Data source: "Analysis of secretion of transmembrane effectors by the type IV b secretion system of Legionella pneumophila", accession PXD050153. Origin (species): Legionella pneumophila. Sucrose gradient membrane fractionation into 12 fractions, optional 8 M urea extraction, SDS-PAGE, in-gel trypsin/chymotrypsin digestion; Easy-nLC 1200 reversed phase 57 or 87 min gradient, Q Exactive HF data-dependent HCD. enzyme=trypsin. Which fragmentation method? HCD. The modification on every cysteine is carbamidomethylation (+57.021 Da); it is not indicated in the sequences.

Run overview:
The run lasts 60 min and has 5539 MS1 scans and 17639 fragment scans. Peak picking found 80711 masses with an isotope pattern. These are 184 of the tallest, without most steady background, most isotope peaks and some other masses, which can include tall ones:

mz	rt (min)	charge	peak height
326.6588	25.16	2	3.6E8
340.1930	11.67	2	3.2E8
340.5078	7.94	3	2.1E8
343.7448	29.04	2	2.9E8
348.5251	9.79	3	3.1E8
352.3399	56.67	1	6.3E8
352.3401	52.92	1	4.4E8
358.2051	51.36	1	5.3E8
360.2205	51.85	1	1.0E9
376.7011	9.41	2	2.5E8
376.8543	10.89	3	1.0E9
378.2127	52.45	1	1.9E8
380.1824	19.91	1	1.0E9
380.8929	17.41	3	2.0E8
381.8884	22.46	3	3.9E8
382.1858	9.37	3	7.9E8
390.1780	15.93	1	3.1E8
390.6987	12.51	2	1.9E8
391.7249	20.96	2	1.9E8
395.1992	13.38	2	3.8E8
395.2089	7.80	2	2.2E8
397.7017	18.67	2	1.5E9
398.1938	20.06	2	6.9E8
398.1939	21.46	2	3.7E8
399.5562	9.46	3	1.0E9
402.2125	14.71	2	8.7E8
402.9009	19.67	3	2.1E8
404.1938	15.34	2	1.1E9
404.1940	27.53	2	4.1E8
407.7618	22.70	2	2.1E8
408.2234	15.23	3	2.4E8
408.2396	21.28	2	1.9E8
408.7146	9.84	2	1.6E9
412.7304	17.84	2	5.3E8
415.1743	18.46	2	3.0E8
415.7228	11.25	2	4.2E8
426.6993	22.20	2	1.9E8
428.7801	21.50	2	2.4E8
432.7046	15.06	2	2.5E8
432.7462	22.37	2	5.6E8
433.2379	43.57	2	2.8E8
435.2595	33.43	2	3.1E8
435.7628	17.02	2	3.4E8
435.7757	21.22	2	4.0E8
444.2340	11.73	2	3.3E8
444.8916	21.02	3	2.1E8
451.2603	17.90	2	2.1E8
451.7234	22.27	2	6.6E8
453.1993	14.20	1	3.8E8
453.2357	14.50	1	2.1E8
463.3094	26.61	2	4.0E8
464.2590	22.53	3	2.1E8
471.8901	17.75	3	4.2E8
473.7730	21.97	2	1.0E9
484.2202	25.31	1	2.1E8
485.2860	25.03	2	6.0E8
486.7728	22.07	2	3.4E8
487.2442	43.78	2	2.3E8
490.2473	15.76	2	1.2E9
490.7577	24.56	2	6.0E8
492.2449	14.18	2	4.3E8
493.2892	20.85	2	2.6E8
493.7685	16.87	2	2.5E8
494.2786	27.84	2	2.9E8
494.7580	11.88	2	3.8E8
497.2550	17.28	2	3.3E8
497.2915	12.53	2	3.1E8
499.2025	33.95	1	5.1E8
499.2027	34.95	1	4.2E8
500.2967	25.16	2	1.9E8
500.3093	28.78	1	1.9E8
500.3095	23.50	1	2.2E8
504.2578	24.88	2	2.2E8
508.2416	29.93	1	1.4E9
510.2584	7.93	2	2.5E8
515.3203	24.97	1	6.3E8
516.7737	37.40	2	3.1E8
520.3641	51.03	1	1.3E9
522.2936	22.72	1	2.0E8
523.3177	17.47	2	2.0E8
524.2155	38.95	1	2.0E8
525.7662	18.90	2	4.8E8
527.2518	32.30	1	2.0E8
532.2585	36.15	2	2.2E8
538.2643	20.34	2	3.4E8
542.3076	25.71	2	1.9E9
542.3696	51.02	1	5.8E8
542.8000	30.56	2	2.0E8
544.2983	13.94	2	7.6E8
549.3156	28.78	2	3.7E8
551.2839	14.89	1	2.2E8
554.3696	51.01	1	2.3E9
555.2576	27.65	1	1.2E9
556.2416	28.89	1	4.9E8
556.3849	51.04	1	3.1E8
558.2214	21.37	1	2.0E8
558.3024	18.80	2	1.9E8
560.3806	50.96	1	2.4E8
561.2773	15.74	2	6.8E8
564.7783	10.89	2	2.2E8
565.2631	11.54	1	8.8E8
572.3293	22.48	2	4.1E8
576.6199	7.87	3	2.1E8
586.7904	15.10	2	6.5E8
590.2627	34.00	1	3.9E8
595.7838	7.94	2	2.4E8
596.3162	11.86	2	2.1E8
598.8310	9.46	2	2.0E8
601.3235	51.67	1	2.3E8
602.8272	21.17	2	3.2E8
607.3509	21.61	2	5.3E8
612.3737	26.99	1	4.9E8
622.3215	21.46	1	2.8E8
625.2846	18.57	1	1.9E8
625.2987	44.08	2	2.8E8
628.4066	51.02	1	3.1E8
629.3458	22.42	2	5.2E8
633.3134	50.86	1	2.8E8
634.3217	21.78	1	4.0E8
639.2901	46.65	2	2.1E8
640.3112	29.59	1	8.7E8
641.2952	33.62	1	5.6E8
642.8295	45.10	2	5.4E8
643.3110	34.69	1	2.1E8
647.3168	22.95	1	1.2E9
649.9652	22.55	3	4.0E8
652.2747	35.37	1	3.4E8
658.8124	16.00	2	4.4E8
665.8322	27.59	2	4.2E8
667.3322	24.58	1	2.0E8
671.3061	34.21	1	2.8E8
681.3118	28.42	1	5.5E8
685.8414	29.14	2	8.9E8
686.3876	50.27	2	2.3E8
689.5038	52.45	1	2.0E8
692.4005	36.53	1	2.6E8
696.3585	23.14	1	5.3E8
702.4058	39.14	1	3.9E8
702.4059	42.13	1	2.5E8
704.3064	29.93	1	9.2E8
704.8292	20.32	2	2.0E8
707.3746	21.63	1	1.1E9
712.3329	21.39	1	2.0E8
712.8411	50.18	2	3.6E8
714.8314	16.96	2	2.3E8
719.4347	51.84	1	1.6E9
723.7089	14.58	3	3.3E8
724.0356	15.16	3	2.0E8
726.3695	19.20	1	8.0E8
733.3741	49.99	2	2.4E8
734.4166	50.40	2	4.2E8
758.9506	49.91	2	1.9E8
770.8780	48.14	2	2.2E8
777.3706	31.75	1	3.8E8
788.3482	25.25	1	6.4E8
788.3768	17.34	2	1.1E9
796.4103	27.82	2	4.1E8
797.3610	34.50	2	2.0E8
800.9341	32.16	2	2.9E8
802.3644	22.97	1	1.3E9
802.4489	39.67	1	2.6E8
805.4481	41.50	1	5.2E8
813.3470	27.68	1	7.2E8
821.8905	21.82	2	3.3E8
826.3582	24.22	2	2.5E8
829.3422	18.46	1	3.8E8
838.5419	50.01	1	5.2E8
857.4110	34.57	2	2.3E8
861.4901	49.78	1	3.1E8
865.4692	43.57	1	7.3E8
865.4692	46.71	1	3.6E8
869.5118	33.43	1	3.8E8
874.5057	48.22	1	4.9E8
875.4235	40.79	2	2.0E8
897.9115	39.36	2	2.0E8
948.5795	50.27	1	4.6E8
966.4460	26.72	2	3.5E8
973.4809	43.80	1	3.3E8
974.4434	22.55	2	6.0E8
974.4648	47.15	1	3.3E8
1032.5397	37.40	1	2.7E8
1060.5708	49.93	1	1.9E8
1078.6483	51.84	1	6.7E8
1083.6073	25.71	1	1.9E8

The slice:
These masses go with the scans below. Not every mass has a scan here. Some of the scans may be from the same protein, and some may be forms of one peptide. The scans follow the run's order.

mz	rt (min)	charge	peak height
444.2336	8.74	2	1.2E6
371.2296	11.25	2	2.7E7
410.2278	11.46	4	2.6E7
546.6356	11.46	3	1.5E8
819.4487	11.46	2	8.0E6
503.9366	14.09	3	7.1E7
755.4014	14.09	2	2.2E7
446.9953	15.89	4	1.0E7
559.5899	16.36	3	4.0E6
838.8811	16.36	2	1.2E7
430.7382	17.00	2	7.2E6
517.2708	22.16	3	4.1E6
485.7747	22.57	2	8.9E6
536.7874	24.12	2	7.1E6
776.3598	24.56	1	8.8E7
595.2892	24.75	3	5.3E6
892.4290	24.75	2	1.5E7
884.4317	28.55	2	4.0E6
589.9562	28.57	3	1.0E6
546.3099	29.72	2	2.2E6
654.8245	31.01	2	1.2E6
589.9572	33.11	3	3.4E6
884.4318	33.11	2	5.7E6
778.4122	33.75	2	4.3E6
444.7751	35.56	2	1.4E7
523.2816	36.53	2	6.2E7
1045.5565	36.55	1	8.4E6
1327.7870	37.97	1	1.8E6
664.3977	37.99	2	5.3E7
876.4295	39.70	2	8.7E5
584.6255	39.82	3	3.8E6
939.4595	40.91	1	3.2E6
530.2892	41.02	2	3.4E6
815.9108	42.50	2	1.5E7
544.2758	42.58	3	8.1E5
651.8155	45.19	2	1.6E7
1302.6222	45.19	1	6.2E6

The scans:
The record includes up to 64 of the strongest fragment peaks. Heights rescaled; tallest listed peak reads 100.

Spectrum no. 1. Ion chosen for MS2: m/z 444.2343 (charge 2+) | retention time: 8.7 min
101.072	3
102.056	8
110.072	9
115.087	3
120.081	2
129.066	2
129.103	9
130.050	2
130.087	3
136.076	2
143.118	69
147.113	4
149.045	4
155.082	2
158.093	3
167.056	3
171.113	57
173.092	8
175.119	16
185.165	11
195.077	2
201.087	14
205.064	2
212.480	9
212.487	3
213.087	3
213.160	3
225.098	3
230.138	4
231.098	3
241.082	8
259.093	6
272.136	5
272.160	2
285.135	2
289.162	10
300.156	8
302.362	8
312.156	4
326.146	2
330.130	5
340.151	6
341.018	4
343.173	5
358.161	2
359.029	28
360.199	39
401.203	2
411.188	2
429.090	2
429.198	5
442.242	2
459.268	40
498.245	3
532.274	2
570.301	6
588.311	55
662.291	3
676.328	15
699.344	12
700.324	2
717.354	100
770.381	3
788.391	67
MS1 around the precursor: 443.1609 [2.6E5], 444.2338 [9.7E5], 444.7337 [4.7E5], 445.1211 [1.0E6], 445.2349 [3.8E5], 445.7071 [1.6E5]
Proposed peptide: VAEEVANR - very high
Source protein: histidine kinase (qseC, A0A129BKN8)
Peak labels: y6 = 717.354, a2 = 143.118, y7 = 788.391, b2 = 171.113, y5 = 588.311, y4 = 459.268, y3 = 360.199, y1 = 175.119, int(AE) = 201.087, y6-H2O = 699.344, y2 = 289.162, immonium E = 102.056, b3 = 300.156, int(EE-H2O) = 241.082, int(AE-CO) = 173.092, y5-H2O = 570.301, int(EE) = 259.093, int(EEV-H2O) = 340.151, b4 = 429.198, y2-NH3 = 272.136, y3-NH3 = 343.173, int(AEE) = 330.130, y4++ = 230.138, y7-H2O = 770.381, y1-NH3 = 158.093, int(EE-CO) = 231.098, int(EEV) = 358.161, b4-H2O = 411.188, a3 = 272.160, y6-NH3 = 700.324, y4-NH3 = 442.242, a4 = 401.203

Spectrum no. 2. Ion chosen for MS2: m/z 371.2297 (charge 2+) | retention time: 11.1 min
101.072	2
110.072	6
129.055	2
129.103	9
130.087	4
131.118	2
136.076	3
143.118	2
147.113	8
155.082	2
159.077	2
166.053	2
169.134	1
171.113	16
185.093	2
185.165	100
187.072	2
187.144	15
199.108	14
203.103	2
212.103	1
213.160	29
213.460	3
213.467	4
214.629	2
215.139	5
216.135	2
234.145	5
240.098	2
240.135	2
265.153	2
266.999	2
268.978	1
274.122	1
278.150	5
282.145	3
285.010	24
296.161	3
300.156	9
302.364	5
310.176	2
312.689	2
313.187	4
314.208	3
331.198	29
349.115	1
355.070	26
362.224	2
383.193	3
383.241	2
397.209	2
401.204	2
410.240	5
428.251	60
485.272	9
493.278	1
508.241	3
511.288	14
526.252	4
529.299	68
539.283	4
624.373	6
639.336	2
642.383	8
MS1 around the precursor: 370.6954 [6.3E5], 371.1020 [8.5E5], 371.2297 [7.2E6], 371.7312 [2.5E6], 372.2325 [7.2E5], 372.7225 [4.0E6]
Proposed peptide: VITPPSK - very high
Source protein: DotD (dotD, O52183)
Peak labels: a2 = 185.165, y5 = 529.299, y4 = 428.251, b2 = 213.160, y3 = 331.198, int(TP-CO) = 171.113, int(IT-CO) = 187.144, int(TP) = 199.108, y5-H2O = 511.288, y1-H2O = 129.103, y1 = 147.113, y6 = 642.383, y6-H2O = 624.373, int(IT) = 215.139, y4-H2O = 410.240, int(TPP-H2O) = 278.150, y2 = 234.145, y1-NH3 = 130.087, y3-H2O = 313.187, int(TPP) = 296.161, b3 = 314.208, int(PPS) = 282.145, int(TPPS) = 383.193, y6-H2O++ = 312.689, int(PS) = 185.093, p-H2O++ = 362.224, y2-H2O = 216.135, y4++ = 214.629, y5++ = 265.153

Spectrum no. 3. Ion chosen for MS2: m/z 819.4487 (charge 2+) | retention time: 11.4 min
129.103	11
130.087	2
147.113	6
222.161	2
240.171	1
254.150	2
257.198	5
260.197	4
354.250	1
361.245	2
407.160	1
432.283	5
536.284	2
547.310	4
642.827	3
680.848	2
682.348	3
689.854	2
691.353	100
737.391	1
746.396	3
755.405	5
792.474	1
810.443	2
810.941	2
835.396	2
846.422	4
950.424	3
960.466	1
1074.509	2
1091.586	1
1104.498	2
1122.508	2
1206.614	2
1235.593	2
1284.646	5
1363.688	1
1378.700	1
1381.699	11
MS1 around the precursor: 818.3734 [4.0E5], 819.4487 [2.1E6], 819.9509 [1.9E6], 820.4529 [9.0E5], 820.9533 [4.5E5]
Proposed peptide: KKPPINNPSDDATIK - very high
Source protein: DotD (dotD, O52183)
Peak labels: y13++ = 691.353, y1-H2O = 129.103, y13 = 1381.699, y1 = 147.113, y14++ = 755.405, y4 = 432.283, b2 = 257.198, y12 = 1284.646, y5 = 547.310, y8 = 846.422, y2 = 260.197, y13-H2O++ = 682.348, b14++ = 746.396, y12++ = 642.827, p-NH3++ = 810.941, b13++ = 689.854, y1-NH3 = 130.087, p-H2O++ = 810.443, int(PPINN) = 536.284, b11 = 1206.614, y10 = 1074.509, y3 = 361.245, b13-H2O++ = 680.848, b14-H2O++ = 737.391, b10 = 1091.586, b3 = 354.250, y9 = 960.466, b7 = 792.474, b13 = 1378.700, y13-H2O = 1363.688, b2-NH3 = 240.171

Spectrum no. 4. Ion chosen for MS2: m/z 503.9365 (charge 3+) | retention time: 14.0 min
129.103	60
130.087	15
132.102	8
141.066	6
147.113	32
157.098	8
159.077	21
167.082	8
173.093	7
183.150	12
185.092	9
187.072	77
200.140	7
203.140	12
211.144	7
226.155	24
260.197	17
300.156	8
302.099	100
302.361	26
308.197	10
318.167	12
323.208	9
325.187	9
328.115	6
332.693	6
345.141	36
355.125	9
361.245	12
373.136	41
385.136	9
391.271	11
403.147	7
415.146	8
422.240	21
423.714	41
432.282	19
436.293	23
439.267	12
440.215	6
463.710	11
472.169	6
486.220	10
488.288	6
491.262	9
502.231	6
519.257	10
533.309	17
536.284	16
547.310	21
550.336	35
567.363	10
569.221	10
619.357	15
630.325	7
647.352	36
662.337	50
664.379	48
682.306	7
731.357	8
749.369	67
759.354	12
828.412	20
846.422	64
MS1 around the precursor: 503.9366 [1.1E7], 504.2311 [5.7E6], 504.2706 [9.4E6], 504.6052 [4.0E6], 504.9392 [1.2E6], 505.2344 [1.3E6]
Compared with scan 3, this peptide measures about 128.10 Da lighter. Shared peaks include that scan's y1, y2, y3, y4, y5 and y8. Moved by the same mass: scan 3's b3 to 226.155 (b2 here), b7 to 664.379 (b6 here).
Proposed peptide: KPPINNPSDDATIK - very high
Source protein: DotD (dotD, O52183)
Peak labels: int(DDA) = 302.099, int(DA) = 187.072, y7 = 749.369, y8 = 846.422, y1-H2O = 129.103, y6 = 662.337, b6 = 664.379, y8++ = 423.714, b6-NH3 = 647.352, b5 = 550.336, y1 = 147.113, b2 = 226.155, b4 = 436.293, int(DA-CO) = 159.077, y5 = 547.310, int(PPIN) = 422.240, y8-H2O = 828.412, y4 = 432.282, b5-NH3 = 533.309, y2 = 260.197, int(PPINN) = 536.284, y1-NH3 = 130.087, y3 = 361.245, int(PI-CO) = 183.150, int(PPI) = 308.197, int(PIN) = 325.187, b3 = 323.208, int(PS) = 185.092, y7-H2O = 731.357, int(PSDD) = 415.146, int(PS-H2O) = 167.082, int(PS-CO) = 157.098, int(DDAT) = 403.147, int(PI) = 211.144, int(AT) = 173.093, b6++ = 332.693

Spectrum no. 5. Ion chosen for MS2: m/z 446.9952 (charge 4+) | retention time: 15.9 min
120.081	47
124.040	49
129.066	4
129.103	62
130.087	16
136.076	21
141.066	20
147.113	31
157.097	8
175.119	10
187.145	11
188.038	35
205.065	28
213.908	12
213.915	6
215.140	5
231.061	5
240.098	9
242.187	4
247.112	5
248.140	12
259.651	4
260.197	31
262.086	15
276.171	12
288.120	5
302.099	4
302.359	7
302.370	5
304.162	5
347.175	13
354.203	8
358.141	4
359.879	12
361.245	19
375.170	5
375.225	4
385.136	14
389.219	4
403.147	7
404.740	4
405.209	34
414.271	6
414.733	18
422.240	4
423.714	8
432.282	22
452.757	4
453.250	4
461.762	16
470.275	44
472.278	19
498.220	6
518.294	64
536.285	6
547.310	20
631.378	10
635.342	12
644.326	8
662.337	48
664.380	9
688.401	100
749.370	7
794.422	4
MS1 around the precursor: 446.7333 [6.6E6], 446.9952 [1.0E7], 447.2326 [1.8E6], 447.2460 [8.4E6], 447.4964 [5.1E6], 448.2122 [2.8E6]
Compared with scan 3, the neutral mass is about 147.07 Da heavier. The peaks in common include scan 3's y1, y2, y3, y4 and y5.
Proposed peptide: FKKPPINNPSDDATIK - very high
Source protein: DotD (dotD, O52183)
Peak labels: y1-H2O = 129.103, y6 = 662.337, immonium F = 120.081, b8++ = 470.275, y1 = 147.113, y2 = 260.197, y4 = 432.282, y5 = 547.310, y3 = 361.245, y1-NH3 = 130.087, b8-NH3++ = 461.762, b2 = 276.171, y8++ = 423.714, y6-H2O = 644.326, y7 = 749.370, int(DDAT) = 403.147, y4-H2O = 414.271, int(PPINN) = 536.285, int(DAT) = 288.120, b7-NH3++ = 404.740, y2-H2O = 242.187, int(PPIN) = 422.240, int(DDA) = 302.099

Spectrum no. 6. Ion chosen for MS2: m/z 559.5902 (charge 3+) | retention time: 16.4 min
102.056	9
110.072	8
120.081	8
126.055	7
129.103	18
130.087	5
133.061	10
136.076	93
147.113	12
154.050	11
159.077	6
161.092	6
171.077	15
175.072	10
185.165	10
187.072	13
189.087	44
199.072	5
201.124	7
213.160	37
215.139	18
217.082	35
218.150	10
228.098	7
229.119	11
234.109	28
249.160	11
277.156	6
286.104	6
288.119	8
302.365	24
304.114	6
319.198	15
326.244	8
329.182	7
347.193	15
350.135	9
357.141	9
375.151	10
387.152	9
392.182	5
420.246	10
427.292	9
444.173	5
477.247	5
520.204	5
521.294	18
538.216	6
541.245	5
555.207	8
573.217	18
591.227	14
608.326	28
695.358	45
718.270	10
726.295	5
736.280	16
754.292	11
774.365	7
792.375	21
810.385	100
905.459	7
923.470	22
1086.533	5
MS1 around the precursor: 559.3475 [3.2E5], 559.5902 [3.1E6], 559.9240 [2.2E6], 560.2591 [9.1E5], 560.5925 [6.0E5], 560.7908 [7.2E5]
Proposed peptide: SESTGEYLDSSTTTAK - very high
Source protein: BON domain-containing protein (osmY_2, A0A130QCT0)
Peak labels: y8 = 810.385, immonium Y = 136.076, y7 = 695.358, a2 = 189.087, b2 = 217.082, y6 = 608.326, y9 = 923.470, y8-H2O = 792.375, y5 = 521.294, y1-H2O = 129.103, b6-H2O = 573.217, b7-H2O = 736.280, y3 = 319.198, b6 = 591.227, int(GE) = 187.072, y1 = 147.113, int(YL-CO) = 249.160, b7 = 754.292, int(LD) = 229.119, y2 = 218.150, int(SS) = 175.072, int(ESTG) = 375.151, y4 = 420.246, immonium E = 102.056, b4-H2O = 387.152, int(GEY) = 350.135, int(TGE) = 288.119, y2-NH3 = 201.124, y9-H2O = 905.459, int(TG) = 159.077, int(YL) = 277.156, b3-H2O = 286.104, b3 = 304.114, y10 = 1086.533, int(YLD) = 392.182, b2-H2O = 199.072, a7 = 726.295, y1-NH3 = 130.087, b5-H2O = 444.173

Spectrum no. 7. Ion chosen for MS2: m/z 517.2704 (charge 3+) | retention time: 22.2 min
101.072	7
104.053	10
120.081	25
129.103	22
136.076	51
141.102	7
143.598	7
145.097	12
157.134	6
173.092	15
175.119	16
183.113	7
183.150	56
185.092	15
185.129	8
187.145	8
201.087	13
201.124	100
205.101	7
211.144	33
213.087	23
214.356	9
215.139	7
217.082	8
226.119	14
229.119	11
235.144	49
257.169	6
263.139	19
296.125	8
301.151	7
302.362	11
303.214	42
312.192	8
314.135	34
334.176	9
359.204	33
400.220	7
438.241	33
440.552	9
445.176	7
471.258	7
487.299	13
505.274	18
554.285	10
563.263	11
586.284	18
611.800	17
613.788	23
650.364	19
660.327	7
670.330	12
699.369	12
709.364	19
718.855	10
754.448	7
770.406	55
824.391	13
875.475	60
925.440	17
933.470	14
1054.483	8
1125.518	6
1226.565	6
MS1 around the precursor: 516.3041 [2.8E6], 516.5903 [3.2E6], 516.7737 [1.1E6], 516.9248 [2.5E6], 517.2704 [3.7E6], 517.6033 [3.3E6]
Proposed peptide: IPLTAETDGFSDKR - very high
Source protein: histidine kinase (qseC, A0A129BKN8)
Peak labels: a2 = 183.150, y2 = 303.214, b2 = 211.144, immonium F = 120.081, y11++ = 613.788, y6 = 709.364, y4 = 505.274, y8 = 925.440, y1 = 175.119, y7 = 824.391, y12++ = 670.330, y10++ = 563.263, y13++ = 718.855, int(PLT) = 312.192, y9 = 1054.483, y2-NH3++ = 143.598, y10 = 1125.518, y11 = 1226.565
Apparently also in the isolation window: DLPDTMPQYKPSR/3 at m/z 516.59, with b2 = 229.119, y3 = 359.204, y4 = 487.299, y5 = 650.364, y7 = 875.475

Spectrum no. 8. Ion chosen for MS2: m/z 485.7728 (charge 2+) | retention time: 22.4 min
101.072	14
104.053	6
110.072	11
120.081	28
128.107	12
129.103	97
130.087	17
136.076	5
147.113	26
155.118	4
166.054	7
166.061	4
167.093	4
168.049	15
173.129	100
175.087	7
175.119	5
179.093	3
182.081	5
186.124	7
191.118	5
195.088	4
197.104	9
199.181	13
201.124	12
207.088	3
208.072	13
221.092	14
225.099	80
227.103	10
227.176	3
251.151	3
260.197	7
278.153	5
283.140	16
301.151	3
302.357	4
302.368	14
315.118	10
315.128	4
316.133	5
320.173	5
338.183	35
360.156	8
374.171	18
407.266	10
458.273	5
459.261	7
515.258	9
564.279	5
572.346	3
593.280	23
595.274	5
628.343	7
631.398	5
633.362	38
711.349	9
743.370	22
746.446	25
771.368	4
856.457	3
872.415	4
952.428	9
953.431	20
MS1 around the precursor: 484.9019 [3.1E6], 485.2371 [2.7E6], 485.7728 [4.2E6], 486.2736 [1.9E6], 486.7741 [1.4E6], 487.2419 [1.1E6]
Proposed peptide: SHLPEFIK - very high
Source protein: CvpA family protein (JBJ86_01945, A0AAN5PHC4)
Peak labels: y1-H2O = 129.103, b2 = 225.099, y5 = 633.362, b3 = 338.183, immonium F = 120.081, y1 = 147.113, y6 = 746.446, int(PEF) = 374.171, y1-NH3 = 130.087, immonium H = 110.072, y3 = 407.266, a2 = 197.104, b6 = 711.349, y2 = 260.197, b3-H2O = 320.173, b5 = 564.279, b2-H2O = 207.088

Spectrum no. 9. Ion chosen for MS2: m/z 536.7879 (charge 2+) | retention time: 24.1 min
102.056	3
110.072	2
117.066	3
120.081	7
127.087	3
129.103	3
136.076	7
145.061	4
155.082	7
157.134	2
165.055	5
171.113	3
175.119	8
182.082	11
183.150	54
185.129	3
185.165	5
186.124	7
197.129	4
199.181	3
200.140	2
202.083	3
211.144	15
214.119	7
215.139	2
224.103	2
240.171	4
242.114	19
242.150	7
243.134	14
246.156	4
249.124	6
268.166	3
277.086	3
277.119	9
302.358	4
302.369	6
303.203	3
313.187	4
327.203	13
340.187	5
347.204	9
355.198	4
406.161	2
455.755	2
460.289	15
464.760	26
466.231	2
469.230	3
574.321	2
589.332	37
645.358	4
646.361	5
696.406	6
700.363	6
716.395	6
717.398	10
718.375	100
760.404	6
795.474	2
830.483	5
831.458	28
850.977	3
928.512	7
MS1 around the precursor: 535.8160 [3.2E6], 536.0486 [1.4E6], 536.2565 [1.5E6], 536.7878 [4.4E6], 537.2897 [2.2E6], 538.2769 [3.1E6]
Proposed peptide: SGPIEELTAR - very high
Source protein: DotD (dotD, O52183)
Peak labels: y6 = 718.375, int(PI-CO) = 183.150, y5 = 589.332, y7 = 831.458, y8++ = 464.760, b3 = 242.114, int(PI) = 211.144, y4 = 460.289, int(IE) = 243.134, a4 = 327.203, y3 = 347.204, y1 = 175.119, a3 = 214.119, int(GP) = 155.082, y8 = 928.512, y6-H2O = 700.363, int(PIE) = 340.187, y2 = 246.156, b2 = 145.061, b4 = 355.198, int(LT-H2O) = 197.129, int(GP-CO) = 127.087, int(GPI) = 268.166, a2 = 117.066, int(PIEE) = 469.230, immonium E = 102.056, int(LT) = 215.139, b3-H2O = 224.103, y8-H2O++ = 455.755, b5-H2O = 466.231

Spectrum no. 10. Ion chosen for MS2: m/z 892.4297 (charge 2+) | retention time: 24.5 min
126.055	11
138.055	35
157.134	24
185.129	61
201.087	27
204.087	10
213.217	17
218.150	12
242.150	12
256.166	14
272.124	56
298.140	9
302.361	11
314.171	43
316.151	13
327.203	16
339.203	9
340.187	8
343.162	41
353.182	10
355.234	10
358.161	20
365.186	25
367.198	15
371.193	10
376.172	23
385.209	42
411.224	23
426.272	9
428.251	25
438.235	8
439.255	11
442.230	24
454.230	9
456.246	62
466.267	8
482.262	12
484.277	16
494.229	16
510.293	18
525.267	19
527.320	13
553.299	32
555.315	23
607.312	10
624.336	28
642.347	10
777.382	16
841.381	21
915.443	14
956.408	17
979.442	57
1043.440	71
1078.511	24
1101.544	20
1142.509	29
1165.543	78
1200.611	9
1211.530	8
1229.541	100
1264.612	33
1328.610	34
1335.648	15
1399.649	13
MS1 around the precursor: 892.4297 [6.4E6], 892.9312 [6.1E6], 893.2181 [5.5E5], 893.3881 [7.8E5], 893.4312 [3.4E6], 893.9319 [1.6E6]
Proposed peptide: LAEAAVSVSDSM[Oxidation]LEM[Oxidation]AK - very high
Source protein: DotD (dotD, O52183)
Peak labels: y11 = 1229.541, y11-CH4SO = 1165.543, y9 = 1043.440, b5 = 456.246, b2 = 185.129, y9-CH4SO = 979.442, int(AEA) = 272.124, b3 = 314.171, b4 = 385.209, int(AEAA) = 343.162, y12 = 1328.610, y12-CH4SO = 1264.612, y10 = 1142.509, b7-H2O = 624.336, int(AE) = 201.087, a5 = 428.251, y3 = 365.186, y10-CH4SO = 1078.511, a2 = 157.134, b6 = 555.315, y7 = 841.381, y8 = 956.408, y7-CH4SO = 777.382, y4 = 494.229, b4-H2O = 367.198, y13-CH4SO = 1335.648, y13 = 1399.649, a6 = 527.320, y2 = 218.150, int(AAV) = 242.150, b7 = 642.347, int(EAAV) = 371.193, y5 = 607.312, b5-H2O = 438.235, y11-H2O = 1211.530

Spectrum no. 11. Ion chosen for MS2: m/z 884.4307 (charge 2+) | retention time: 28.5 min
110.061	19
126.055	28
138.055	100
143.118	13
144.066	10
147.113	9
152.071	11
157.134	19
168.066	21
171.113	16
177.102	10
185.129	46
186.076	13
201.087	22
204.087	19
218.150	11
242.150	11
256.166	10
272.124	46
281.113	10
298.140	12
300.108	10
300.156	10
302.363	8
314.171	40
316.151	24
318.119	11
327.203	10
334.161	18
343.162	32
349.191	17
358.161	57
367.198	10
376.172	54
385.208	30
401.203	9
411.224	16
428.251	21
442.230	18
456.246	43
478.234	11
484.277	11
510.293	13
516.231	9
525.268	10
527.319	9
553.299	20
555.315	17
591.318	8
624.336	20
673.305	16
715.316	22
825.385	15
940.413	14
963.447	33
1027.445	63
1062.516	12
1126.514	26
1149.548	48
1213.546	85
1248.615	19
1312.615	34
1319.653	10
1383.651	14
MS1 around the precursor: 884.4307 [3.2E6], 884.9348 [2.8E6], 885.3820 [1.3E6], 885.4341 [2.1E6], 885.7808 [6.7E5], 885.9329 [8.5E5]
Against scan 10, the neutral mass is about 16.00 Da lighter. Shared peaks include scan 10's b2, b3, b4, b5, b6 and y2. Shifted by that mass: scan 10's y3 to 349.191, y4 to 478.234, y5 to 591.318, y7 to 825.385, y8 to 940.413.
Proposed peptide: LAEAAVSVSDSM[Oxidation]LEMAK - very high
Source protein: DotD (dotD, O52183)
Peak labels: y11 = 1213.546, y9 = 1027.445, y11-CH4SO = 1149.548, int(AEA) = 272.124, b2 = 185.129, b5 = 456.246, b3 = 314.171, y12 = 1312.615, y9-CH4SO = 963.447, int(AEAA) = 343.162, b4 = 385.208, y10 = 1126.514, a5 = 428.251, b7-H2O = 624.336, a2 = 157.134, y12-CH4SO = 1248.615, y3 = 349.191, b6 = 555.315, y7 = 825.385, y13 = 1383.651, y8 = 940.413, y10-CH4SO = 1062.516, y4 = 478.234, y2 = 218.150, int(AAV) = 242.150, b4-H2O = 367.198, y13-CH4SO = 1319.653, y1 = 147.113, a6 = 527.319, y5 = 591.318

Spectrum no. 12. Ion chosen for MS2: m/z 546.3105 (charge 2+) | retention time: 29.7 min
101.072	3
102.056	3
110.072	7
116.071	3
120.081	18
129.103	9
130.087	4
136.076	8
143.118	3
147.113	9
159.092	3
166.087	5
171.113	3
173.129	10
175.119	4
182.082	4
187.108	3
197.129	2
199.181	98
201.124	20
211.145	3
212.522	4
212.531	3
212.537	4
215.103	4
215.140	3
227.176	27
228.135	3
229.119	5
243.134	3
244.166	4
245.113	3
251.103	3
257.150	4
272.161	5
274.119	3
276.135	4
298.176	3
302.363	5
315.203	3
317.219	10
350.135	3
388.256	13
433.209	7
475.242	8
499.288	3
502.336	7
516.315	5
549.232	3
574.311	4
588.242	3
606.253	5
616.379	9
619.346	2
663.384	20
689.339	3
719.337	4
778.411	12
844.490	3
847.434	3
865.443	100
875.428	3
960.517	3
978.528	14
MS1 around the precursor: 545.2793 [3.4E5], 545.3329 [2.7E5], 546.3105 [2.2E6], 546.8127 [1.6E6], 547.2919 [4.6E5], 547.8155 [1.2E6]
Proposed peptide: LLSDFQAGLK - very high
Source protein: Lysosomal dipeptide transporter MFSD1 (uhpC_1, A0A2S6FBV6)
Peak labels: y8 = 865.443, a2 = 199.181, b2 = 227.176, y6 = 663.384, int(LS) = 201.124, immonium F = 120.081, y9 = 978.528, y4 = 388.256, y7 = 778.411, y3 = 317.219, int(LS-CO) = 173.129, y1-H2O = 129.103, y1 = 147.113, y5 = 516.315, y1-NH3 = 130.087, int(FQ) = 276.135, y8-H2O = 847.434, y5-NH3 = 499.288, y9-H2O = 960.517, immonium Q = 101.072, int(SDF) = 350.135, int(GL-CO) = 143.118, int(GL) = 171.113

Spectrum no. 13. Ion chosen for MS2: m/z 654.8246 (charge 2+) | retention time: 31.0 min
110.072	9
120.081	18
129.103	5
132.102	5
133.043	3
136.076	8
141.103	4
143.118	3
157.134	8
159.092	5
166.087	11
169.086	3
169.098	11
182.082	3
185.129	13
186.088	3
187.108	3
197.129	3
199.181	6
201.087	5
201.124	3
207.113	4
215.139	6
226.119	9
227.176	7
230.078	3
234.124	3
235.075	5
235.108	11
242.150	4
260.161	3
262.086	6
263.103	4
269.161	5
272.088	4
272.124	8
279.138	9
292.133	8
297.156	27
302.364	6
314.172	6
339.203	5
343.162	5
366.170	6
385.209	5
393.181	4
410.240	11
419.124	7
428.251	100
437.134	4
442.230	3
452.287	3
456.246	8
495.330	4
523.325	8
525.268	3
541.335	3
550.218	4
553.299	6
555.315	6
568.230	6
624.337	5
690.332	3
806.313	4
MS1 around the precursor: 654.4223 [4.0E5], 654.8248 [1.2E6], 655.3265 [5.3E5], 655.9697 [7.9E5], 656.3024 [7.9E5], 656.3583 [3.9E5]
Compared with scan 11, this peptide measures about 459.21 Da lighter. Recurring here: scan 11's b2, b3, b4, b5 and b6. Shifted by that mass: that scan's y5 to 132.102 (y1 here), y7 to 366.170 (y3 here), y9 to 568.230 (y5 here).
Proposed peptide: LAEAAVSVSDSM[Oxidation]L - very high
Source protein: DotD (dotD, O52183)
Peak labels: a5 = 428.251, b2 = 185.129, y2 = 279.138, a2 = 157.134, b5 = 456.246, y3 = 366.170, y2-CH4SO = 215.139, y5 = 568.230, b6 = 555.315, b3 = 314.172, b4 = 385.209, y1 = 132.102, b7-H2O = 624.337, y5-H2O = 550.218, y7-CH4SO = 690.332

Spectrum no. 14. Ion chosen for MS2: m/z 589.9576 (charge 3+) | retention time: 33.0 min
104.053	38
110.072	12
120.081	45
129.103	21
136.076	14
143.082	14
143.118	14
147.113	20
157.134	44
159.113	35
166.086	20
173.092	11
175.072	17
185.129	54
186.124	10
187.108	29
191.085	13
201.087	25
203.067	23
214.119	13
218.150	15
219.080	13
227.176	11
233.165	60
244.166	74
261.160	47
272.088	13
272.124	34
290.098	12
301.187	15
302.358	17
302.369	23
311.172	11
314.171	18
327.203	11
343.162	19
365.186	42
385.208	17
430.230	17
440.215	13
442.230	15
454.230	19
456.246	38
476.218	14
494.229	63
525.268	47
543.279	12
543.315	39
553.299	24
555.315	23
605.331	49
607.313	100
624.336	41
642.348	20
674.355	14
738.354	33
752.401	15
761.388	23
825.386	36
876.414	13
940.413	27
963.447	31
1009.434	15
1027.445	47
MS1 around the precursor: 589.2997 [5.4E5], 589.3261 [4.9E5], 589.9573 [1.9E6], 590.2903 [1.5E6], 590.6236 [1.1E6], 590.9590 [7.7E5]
The same neutral mass as scan 11, in a different charge state, but 5 min later. A modification may sit on another residue here, which would move the fragments between the two sites. Shared peaks include that scan's b4, b5, b6, y1, y2, y7, y8 and y9.
Proposed peptide: LAEAAVSVSDSMLEM[Oxidation]AK - very high
Source protein: DotD (dotD, O52183)
Peak labels: y5 = 607.313, y4 = 494.229, b2 = 185.129, y9 = 1027.445, a2 = 157.134, y3 = 365.186, b7-H2O = 624.336, y5-CH4SO = 543.315, b5 = 456.246, immonium M = 104.053, y7 = 825.386, int(VS-CO) = 159.113, int(AEA) = 272.124, y6 = 738.354, y9-CH4SO = 963.447, int(VS) = 187.108, y8 = 940.413, int(AE) = 201.087, y7-CH4SO = 761.388, b6 = 555.315, int(SD) = 203.067, y1-H2O = 129.103, b7 = 642.348, y1 = 147.113, int(AEAA) = 343.162, b3 = 314.171, int(SD-CO) = 175.072, b4 = 385.208, y4-CH4SO = 430.230, y2 = 218.150, y3-CH4SO = 301.187, y9-H2O = 1009.434, y6-CH4SO = 674.355, y4-H2O = 476.218, int(AA) = 143.082, y8-CH4SO = 876.414, int(SM-CO) = 191.085, int(SM) = 219.080, int(SDS-H2O) = 272.088, int(SDS) = 290.098, int(AE-CO) = 173.092

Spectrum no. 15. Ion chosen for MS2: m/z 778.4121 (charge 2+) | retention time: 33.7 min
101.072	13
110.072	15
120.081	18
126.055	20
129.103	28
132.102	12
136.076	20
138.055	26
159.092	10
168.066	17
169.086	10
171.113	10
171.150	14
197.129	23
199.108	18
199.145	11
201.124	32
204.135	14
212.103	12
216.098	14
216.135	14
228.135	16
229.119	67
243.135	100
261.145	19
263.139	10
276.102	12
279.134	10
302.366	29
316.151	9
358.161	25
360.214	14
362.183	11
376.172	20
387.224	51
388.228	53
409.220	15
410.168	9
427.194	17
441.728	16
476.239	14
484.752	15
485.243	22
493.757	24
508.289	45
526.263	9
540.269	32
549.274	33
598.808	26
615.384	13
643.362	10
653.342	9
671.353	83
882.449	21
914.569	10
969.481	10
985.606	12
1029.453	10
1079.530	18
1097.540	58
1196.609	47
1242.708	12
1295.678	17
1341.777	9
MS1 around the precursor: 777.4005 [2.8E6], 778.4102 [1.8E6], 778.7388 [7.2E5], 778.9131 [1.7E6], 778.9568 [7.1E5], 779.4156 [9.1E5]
Proposed peptide: ASIHVYPNSQVVEL - very high
Source protein: DotD (dotD, O52183)
Peak labels: y2-H2O = 243.135, b6 = 671.353, int(VE) = 229.119, b10 = 1097.540, b11 = 1196.609, b5 = 508.289, b10++ = 549.274, int(SI) = 201.124, b10-H2O++ = 540.269, b11++ = 598.808, b9++ = 485.243, b8 = 882.449, immonium Y = 136.076, y2 = 261.145, b10-H2O = 1079.530, int(PNSQ) = 427.194, b12 = 1295.678, b8++ = 441.728, int(QV) = 228.135, b4 = 409.220, immonium H = 110.072, y3 = 360.214, int(SQ) = 216.098, int(VV-CO) = 171.150, b9-H2O++ = 476.239, immonium Q = 101.072, y1 = 132.102, int(PN) = 212.103, int(VV) = 199.145, b9 = 969.481, int(VY) = 263.139, a6 = 643.362, int(PNSQV) = 526.263, b6-H2O = 653.342

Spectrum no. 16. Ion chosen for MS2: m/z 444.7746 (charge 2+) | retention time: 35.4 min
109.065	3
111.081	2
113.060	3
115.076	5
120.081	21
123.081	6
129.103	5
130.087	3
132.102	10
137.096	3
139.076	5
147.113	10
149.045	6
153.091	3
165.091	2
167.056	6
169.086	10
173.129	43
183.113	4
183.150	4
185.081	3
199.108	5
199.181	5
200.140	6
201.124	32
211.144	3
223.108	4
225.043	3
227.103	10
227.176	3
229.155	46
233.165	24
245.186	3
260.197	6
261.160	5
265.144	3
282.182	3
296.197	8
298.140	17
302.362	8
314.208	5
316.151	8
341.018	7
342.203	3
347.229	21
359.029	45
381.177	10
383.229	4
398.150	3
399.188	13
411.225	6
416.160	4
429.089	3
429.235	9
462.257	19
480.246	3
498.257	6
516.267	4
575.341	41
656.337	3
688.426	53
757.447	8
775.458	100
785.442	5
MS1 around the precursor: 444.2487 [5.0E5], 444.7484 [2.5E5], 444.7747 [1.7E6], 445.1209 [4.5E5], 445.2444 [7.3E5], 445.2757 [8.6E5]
Proposed peptide: ISILDSLK - very high
Source protein: Lysosomal dipeptide transporter MFSD1 (uhpC_1, A0A2S6FBV6)
Peak labels: y7 = 775.458, y6 = 688.426, a2 = 173.129, y5 = 575.341, b2 = 201.124, y3 = 347.229, y4 = 462.257, int(LDS-H2O) = 298.140, y1 = 147.113, int(SILD) = 429.235, b3-H2O = 296.197, int(LDS) = 316.151, y7-H2O = 757.447, y2 = 260.197, y1-H2O = 129.103, int(IL-CO) = 199.181, b3 = 314.208, b2-H2O = 183.113, int(ILD) = 342.203, y1-NH3 = 130.087, int(IL) = 227.176

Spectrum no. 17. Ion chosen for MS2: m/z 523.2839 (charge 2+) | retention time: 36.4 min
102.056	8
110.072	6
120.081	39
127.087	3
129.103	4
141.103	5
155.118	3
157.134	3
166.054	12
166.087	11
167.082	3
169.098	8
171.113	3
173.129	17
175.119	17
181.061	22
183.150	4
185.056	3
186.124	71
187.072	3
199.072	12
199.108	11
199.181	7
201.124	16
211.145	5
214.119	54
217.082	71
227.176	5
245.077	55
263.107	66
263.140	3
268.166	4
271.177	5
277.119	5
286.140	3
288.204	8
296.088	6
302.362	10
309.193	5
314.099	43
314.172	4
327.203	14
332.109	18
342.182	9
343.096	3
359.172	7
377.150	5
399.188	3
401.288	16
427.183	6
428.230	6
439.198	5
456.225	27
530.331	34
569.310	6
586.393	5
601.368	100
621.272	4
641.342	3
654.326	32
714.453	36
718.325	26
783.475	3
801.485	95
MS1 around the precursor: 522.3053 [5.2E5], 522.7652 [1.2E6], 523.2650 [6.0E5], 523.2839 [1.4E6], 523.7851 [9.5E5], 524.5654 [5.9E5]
Proposed peptide: DESLAEILR - very high
Source protein: DotD (dotD, O52183)
Peak labels: y5 = 601.368, y7 = 801.485, a2 = 217.082, b2 = 245.077, b3-H2O = 314.099, y6 = 714.453, y4 = 530.331, b3 = 332.109, int(SL-CO) = 173.129, y1 = 175.119, y3 = 401.288, int(SL) = 201.124, y2 = 288.204, immonium E = 102.056, int(IL-CO) = 199.181, b4-H2O = 427.183, int(IL) = 227.176, y2-NH3 = 271.177, int(LAE) = 314.172, y7-H2O = 783.475

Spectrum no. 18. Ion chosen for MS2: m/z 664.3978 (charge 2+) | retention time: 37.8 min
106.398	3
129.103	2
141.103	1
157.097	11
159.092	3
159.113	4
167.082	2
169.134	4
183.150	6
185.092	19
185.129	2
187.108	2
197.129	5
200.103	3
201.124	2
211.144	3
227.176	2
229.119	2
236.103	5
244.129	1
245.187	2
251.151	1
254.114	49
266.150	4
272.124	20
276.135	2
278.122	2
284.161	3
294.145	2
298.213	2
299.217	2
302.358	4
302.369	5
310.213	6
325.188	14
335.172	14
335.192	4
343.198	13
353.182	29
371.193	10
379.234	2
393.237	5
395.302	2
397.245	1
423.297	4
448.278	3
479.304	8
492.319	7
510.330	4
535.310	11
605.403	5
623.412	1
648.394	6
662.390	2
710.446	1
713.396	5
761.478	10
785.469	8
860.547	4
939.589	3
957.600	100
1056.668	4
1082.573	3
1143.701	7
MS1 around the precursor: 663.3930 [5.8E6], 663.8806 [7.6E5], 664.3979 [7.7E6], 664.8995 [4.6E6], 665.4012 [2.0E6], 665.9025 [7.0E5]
Proposed peptide: SPSVPVLISISTK - very high
Source protein: DotD (dotD, O52183)
Peak labels: y9 = 957.600, b3-H2O = 254.114, b4-H2O = 353.182, b3 = 272.124, b2 = 185.092, a4 = 343.198, a2 = 157.097, y5 = 535.310, y7 = 761.478, b4 = 371.193, y9++ = 479.304, y11 = 1143.701, int(PVL) = 310.213, y6 = 648.394, int(VP) = 197.129, int(VP-CO) = 169.134, int(PVLIS) = 510.330, y10 = 1056.668, int(SV-CO) = 159.113, int(PVLI) = 423.297, y8 = 860.547, int(PSV-H2O) = 266.150, y3 = 335.192, int(PSV) = 284.161, y9-H2O = 939.589, y4 = 448.278, b2-H2O = 167.082, int(IS) = 201.124, y1-H2O = 129.103, int(LI) = 227.176, b7-H2O = 662.390, int(SV) = 187.108, a3 = 244.129, int(PVLISI) = 623.412

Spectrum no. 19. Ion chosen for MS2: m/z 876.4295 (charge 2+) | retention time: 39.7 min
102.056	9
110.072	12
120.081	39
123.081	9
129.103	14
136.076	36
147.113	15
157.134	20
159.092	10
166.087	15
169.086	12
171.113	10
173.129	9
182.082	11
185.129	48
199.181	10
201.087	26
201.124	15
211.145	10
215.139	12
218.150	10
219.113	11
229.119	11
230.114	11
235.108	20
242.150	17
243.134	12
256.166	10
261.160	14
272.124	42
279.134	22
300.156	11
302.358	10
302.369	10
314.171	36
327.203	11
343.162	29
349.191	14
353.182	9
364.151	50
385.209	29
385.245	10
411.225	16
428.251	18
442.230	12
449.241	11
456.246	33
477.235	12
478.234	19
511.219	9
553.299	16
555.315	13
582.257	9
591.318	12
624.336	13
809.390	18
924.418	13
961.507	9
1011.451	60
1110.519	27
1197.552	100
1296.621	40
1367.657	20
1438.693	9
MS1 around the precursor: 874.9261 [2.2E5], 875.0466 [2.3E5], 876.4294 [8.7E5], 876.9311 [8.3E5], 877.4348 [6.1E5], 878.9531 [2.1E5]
Against scan 11, the neutral mass is about 16.00 Da lighter. Recurring here: scan 11's b4, b5, b6, y1, y2, y3, y4 and y5. Shifted by that mass: scan 11's y7 to 809.390, y8 to 924.418, y9 to 1011.451, y10 to 1110.519, y11 to 1197.552.
Proposed peptide: LAEAAVSVSDSMLEMAK - high
Source protein: DotD (dotD, O52183)
Peak labels: y11 = 1197.552, y9 = 1011.451, b2 = 185.129, int(AEA) = 272.124, y12 = 1296.621, b3 = 314.171, b5 = 456.246, int(AEAA) = 343.162, b4 = 385.209, y10 = 1110.519, int(AE) = 201.087, y13 = 1367.657, a2 = 157.134, y4 = 478.234, a5 = 428.251, y7 = 809.390, int(AAV) = 242.150, y2-NH3 = 201.124, y1 = 147.113, y1-H2O = 129.103, y3 = 349.191, b7-H2O = 624.336, y8 = 924.418, b6 = 555.315, y5 = 591.318, int(LE-CO) = 215.139, int(LE) = 243.134, y2 = 218.150, int(AV) = 171.113, y14 = 1438.693, immonium E = 102.056

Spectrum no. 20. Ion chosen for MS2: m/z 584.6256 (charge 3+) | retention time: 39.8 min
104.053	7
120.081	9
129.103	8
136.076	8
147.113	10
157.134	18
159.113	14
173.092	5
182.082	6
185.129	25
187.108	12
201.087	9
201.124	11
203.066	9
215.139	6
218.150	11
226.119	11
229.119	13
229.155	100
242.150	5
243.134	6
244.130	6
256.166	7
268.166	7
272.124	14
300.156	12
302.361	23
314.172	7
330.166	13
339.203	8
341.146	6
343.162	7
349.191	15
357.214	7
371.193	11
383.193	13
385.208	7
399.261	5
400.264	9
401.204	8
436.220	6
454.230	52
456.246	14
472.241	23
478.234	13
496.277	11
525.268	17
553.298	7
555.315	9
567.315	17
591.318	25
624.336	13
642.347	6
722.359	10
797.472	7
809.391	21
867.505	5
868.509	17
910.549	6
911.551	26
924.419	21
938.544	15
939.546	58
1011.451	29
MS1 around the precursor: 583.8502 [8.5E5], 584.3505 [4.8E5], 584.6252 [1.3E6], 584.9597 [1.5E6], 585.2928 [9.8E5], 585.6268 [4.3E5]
The same neutral mass as scan 19, at another charge and at about the same time. Shared peaks include scan 19's y1, y2, y3, y4, y5, y7, y8 and y9.
Proposed peptide: LAEAAVSVSDSMLEMAK - very high
Source protein: DotD (dotD, O52183)
Peak labels: y9 = 1011.451, y5 = 591.318, b2 = 185.129, y7 = 809.391, y8 = 924.419, a2 = 157.134, y3 = 349.191, b5 = 456.246, int(AEA) = 272.124, y4 = 478.234, b7-H2O = 624.336, y2 = 218.150, y2-NH3 = 201.124, int(EAAV) = 371.193, y1 = 147.113, y6 = 722.359, b6 = 555.315, y1-H2O = 129.103, b4 = 385.208, int(AEAA) = 343.162, a4 = 357.214, immonium M = 104.053, b3 = 314.172, b7 = 642.347, int(AAV) = 242.150

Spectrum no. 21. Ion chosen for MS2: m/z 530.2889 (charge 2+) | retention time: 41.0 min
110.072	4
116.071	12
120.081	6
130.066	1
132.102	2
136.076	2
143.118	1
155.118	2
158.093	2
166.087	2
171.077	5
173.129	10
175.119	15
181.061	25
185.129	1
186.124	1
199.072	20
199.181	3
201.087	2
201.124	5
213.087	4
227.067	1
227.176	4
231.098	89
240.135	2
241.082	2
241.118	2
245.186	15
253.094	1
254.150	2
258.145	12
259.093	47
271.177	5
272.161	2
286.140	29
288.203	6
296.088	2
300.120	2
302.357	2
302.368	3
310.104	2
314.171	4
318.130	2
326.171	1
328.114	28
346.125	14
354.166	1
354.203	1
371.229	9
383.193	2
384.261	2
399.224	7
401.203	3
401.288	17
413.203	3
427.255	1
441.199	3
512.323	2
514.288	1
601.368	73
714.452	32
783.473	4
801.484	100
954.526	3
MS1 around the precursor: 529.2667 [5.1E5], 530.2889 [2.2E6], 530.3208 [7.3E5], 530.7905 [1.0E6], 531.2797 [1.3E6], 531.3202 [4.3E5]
Proposed peptide: unidentified

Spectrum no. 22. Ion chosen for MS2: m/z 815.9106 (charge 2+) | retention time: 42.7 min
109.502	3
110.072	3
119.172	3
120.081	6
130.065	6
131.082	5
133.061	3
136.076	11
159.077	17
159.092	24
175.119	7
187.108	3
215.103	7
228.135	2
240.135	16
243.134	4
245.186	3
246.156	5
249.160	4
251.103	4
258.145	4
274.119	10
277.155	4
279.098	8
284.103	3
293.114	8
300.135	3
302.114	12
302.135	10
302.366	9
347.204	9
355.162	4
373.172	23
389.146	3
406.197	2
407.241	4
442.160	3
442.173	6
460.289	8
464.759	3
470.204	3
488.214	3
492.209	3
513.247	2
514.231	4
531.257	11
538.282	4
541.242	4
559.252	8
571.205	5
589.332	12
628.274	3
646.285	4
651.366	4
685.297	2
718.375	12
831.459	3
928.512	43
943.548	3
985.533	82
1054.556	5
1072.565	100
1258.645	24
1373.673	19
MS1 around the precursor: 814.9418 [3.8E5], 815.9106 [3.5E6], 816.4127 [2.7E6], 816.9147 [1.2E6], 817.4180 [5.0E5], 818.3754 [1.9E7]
Relative to scan 9, the neutral mass is about 558.25 Da heavier. The peaks in common include scan 9's y2, y3, y4, y5, y6, y7, y8 and y8++.
Proposed peptide: ASVDWSGPIEELTAR - very high
Source protein: DotD (dotD, O52183)
Peak labels: y10 = 1072.565, y9 = 985.533, y8 = 928.512, immonium W = 159.092, y11 = 1258.645, b4 = 373.172, y12 = 1373.673, b2 = 159.077, b3-H2O = 240.135, int(DW) = 302.114, y6 = 718.375, y5 = 589.332, a5 = 531.257, int(SVD) = 302.135, int(WS) = 274.119, y3 = 347.204, y4 = 460.289, b5 = 559.252, y1 = 175.119, int(VD) = 215.103, a2 = 131.082, y2 = 246.156, y10-H2O = 1054.556, b3 = 258.145, b4-H2O = 355.162, b5-H2O = 541.242, int(IE) = 243.134, b6 = 646.285, int(SVDW) = 488.214, int(DWS) = 389.146, int(SV) = 187.108, b6-H2O = 628.274, y8++ = 464.759, y7 = 831.459, b7-H2O = 685.297

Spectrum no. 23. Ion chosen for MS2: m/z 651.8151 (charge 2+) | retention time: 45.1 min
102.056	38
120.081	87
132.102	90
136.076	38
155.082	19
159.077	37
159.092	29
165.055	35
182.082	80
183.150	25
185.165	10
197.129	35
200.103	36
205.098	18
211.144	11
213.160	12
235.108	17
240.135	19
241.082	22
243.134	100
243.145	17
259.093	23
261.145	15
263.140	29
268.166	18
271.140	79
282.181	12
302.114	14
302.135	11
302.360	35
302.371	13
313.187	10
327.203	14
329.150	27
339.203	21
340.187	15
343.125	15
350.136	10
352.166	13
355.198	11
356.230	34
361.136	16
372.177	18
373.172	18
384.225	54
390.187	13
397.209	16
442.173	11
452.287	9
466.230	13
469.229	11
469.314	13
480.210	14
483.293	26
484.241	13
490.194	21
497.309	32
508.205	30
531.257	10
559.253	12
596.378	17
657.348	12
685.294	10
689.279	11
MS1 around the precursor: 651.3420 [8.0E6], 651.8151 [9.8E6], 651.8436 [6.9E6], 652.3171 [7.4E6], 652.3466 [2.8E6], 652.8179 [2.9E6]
Compared with scan 22, this peptide measures about 328.19 Da lighter. The peaks in common include that scan's b2, b4 and b5. Moved by the same mass: scan 22's y4 to 132.102 (y1 here), y5 to 261.145 (y2 here), y6 to 390.187 (y3 here), y9 to 657.348 (y6 here).
Proposed peptide: ASVDWSGPIEEL - very high
Source protein: DotD (dotD, O52183)
Peak labels: y2-H2O = 243.134, y1 = 132.102, immonium E = 102.056, b2 = 159.077, immonium W = 159.092, b3-H2O = 240.135, b4 = 373.172, y3-H2O = 372.177, int(GPI) = 268.166, int(GPIE) = 397.209, y2 = 261.145, int(PIE) = 340.187, y3 = 390.187, y6 = 657.348, b5 = 559.253, int(SGPI) = 355.198, int(PIEE) = 469.229, int(SVD) = 302.135, a5 = 531.257, b7-H2O = 685.294

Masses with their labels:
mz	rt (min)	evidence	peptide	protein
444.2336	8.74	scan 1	VAEEVANR	qseC
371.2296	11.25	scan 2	VITPPSK	dotD
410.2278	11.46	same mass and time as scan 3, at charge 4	KKPPINNPSDDATIK	dotD
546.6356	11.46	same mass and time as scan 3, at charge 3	KKPPINNPSDDATIK	dotD
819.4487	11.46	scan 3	KKPPINNPSDDATIK	dotD
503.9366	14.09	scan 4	KPPINNPSDDATIK	dotD
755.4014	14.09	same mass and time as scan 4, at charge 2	KPPINNPSDDATIK	dotD
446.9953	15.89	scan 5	FKKPPINNPSDDATIK	dotD
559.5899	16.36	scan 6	SESTGEYLDSSTTTAK	BON domain-containing protein (A0A130QCT0)
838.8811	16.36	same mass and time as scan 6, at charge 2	SESTGEYLDSSTTTAK	BON domain-containing protein (A0A130QCT0)
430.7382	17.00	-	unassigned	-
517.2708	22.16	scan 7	IPLTAETDGFSDKR	qseC
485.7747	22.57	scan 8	SHLPEFIK	CvpA family protein (A0AAN5PHC4)
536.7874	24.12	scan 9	SGPIEELTAR	dotD
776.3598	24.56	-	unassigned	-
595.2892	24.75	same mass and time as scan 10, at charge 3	LAEAAVSVSDSM[Oxidation]LEM[Oxidation]AK	dotD
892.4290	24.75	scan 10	LAEAAVSVSDSM[Oxidation]LEM[Oxidation]AK	dotD
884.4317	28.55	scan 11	LAEAAVSVSDSM[Oxidation]LEMAK	dotD
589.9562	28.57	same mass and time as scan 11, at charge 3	LAEAAVSVSDSM[Oxidation]LEMAK	dotD
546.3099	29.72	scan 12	LLSDFQAGLK	Lysosomal dipeptide transporter MFSD1 (A0A2S6FBV6)
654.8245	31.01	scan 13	LAEAAVSVSDSM[Oxidation]L	dotD
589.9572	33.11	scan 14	LAEAAVSVSDSMLEM[Oxidation]AK	dotD
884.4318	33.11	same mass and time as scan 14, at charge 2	LAEAAVSVSDSMLEM[Oxidation]AK	dotD
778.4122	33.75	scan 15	ASIHVYPNSQVVEL	dotD
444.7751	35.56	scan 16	ISILDSLK	Lysosomal dipeptide transporter MFSD1 (A0A2S6FBV6)
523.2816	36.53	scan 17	DESLAEILR	dotD
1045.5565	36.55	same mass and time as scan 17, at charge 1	DESLAEILR	dotD
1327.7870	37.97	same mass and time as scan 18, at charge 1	SPSVPVLISISTK	dotD
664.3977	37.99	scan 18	SPSVPVLISISTK	dotD
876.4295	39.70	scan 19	LAEAAVSVSDSMLEMAK	dotD
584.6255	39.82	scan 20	LAEAAVSVSDSMLEMAK	dotD
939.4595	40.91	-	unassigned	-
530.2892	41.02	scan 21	unassigned	-
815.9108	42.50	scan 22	ASVDWSGPIEELTAR	dotD
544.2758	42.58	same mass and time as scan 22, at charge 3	ASVDWSGPIEELTAR	dotD
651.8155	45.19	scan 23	ASVDWSGPIEEL	dotD
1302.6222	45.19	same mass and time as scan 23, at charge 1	ASVDWSGPIEEL	dotD

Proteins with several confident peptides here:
- Scans 1 and 7: 2 peptides of histidine kinase (qseC, A0A129BKN8). These scans cover residues 120-133 and 202-209 of its 471 residues.
- Scans 2, 3, 4, 5, 9, 10, 11, 13, 14, 15, 17, 18, 19, 20, 22 and 23: 12 peptides of DotD (dotD, O52183). These scans cover residues 25-57, 61-67, 83-97, 112-133 and 143-156 of its 163 residues.
- Scans 12 and 16: 2 peptides of Lysosomal dipeptide transporter MFSD1 (uhpC_1, A0A2S6FBV6). These scans cover residues 212-219 and 392-401 of its 427 residues.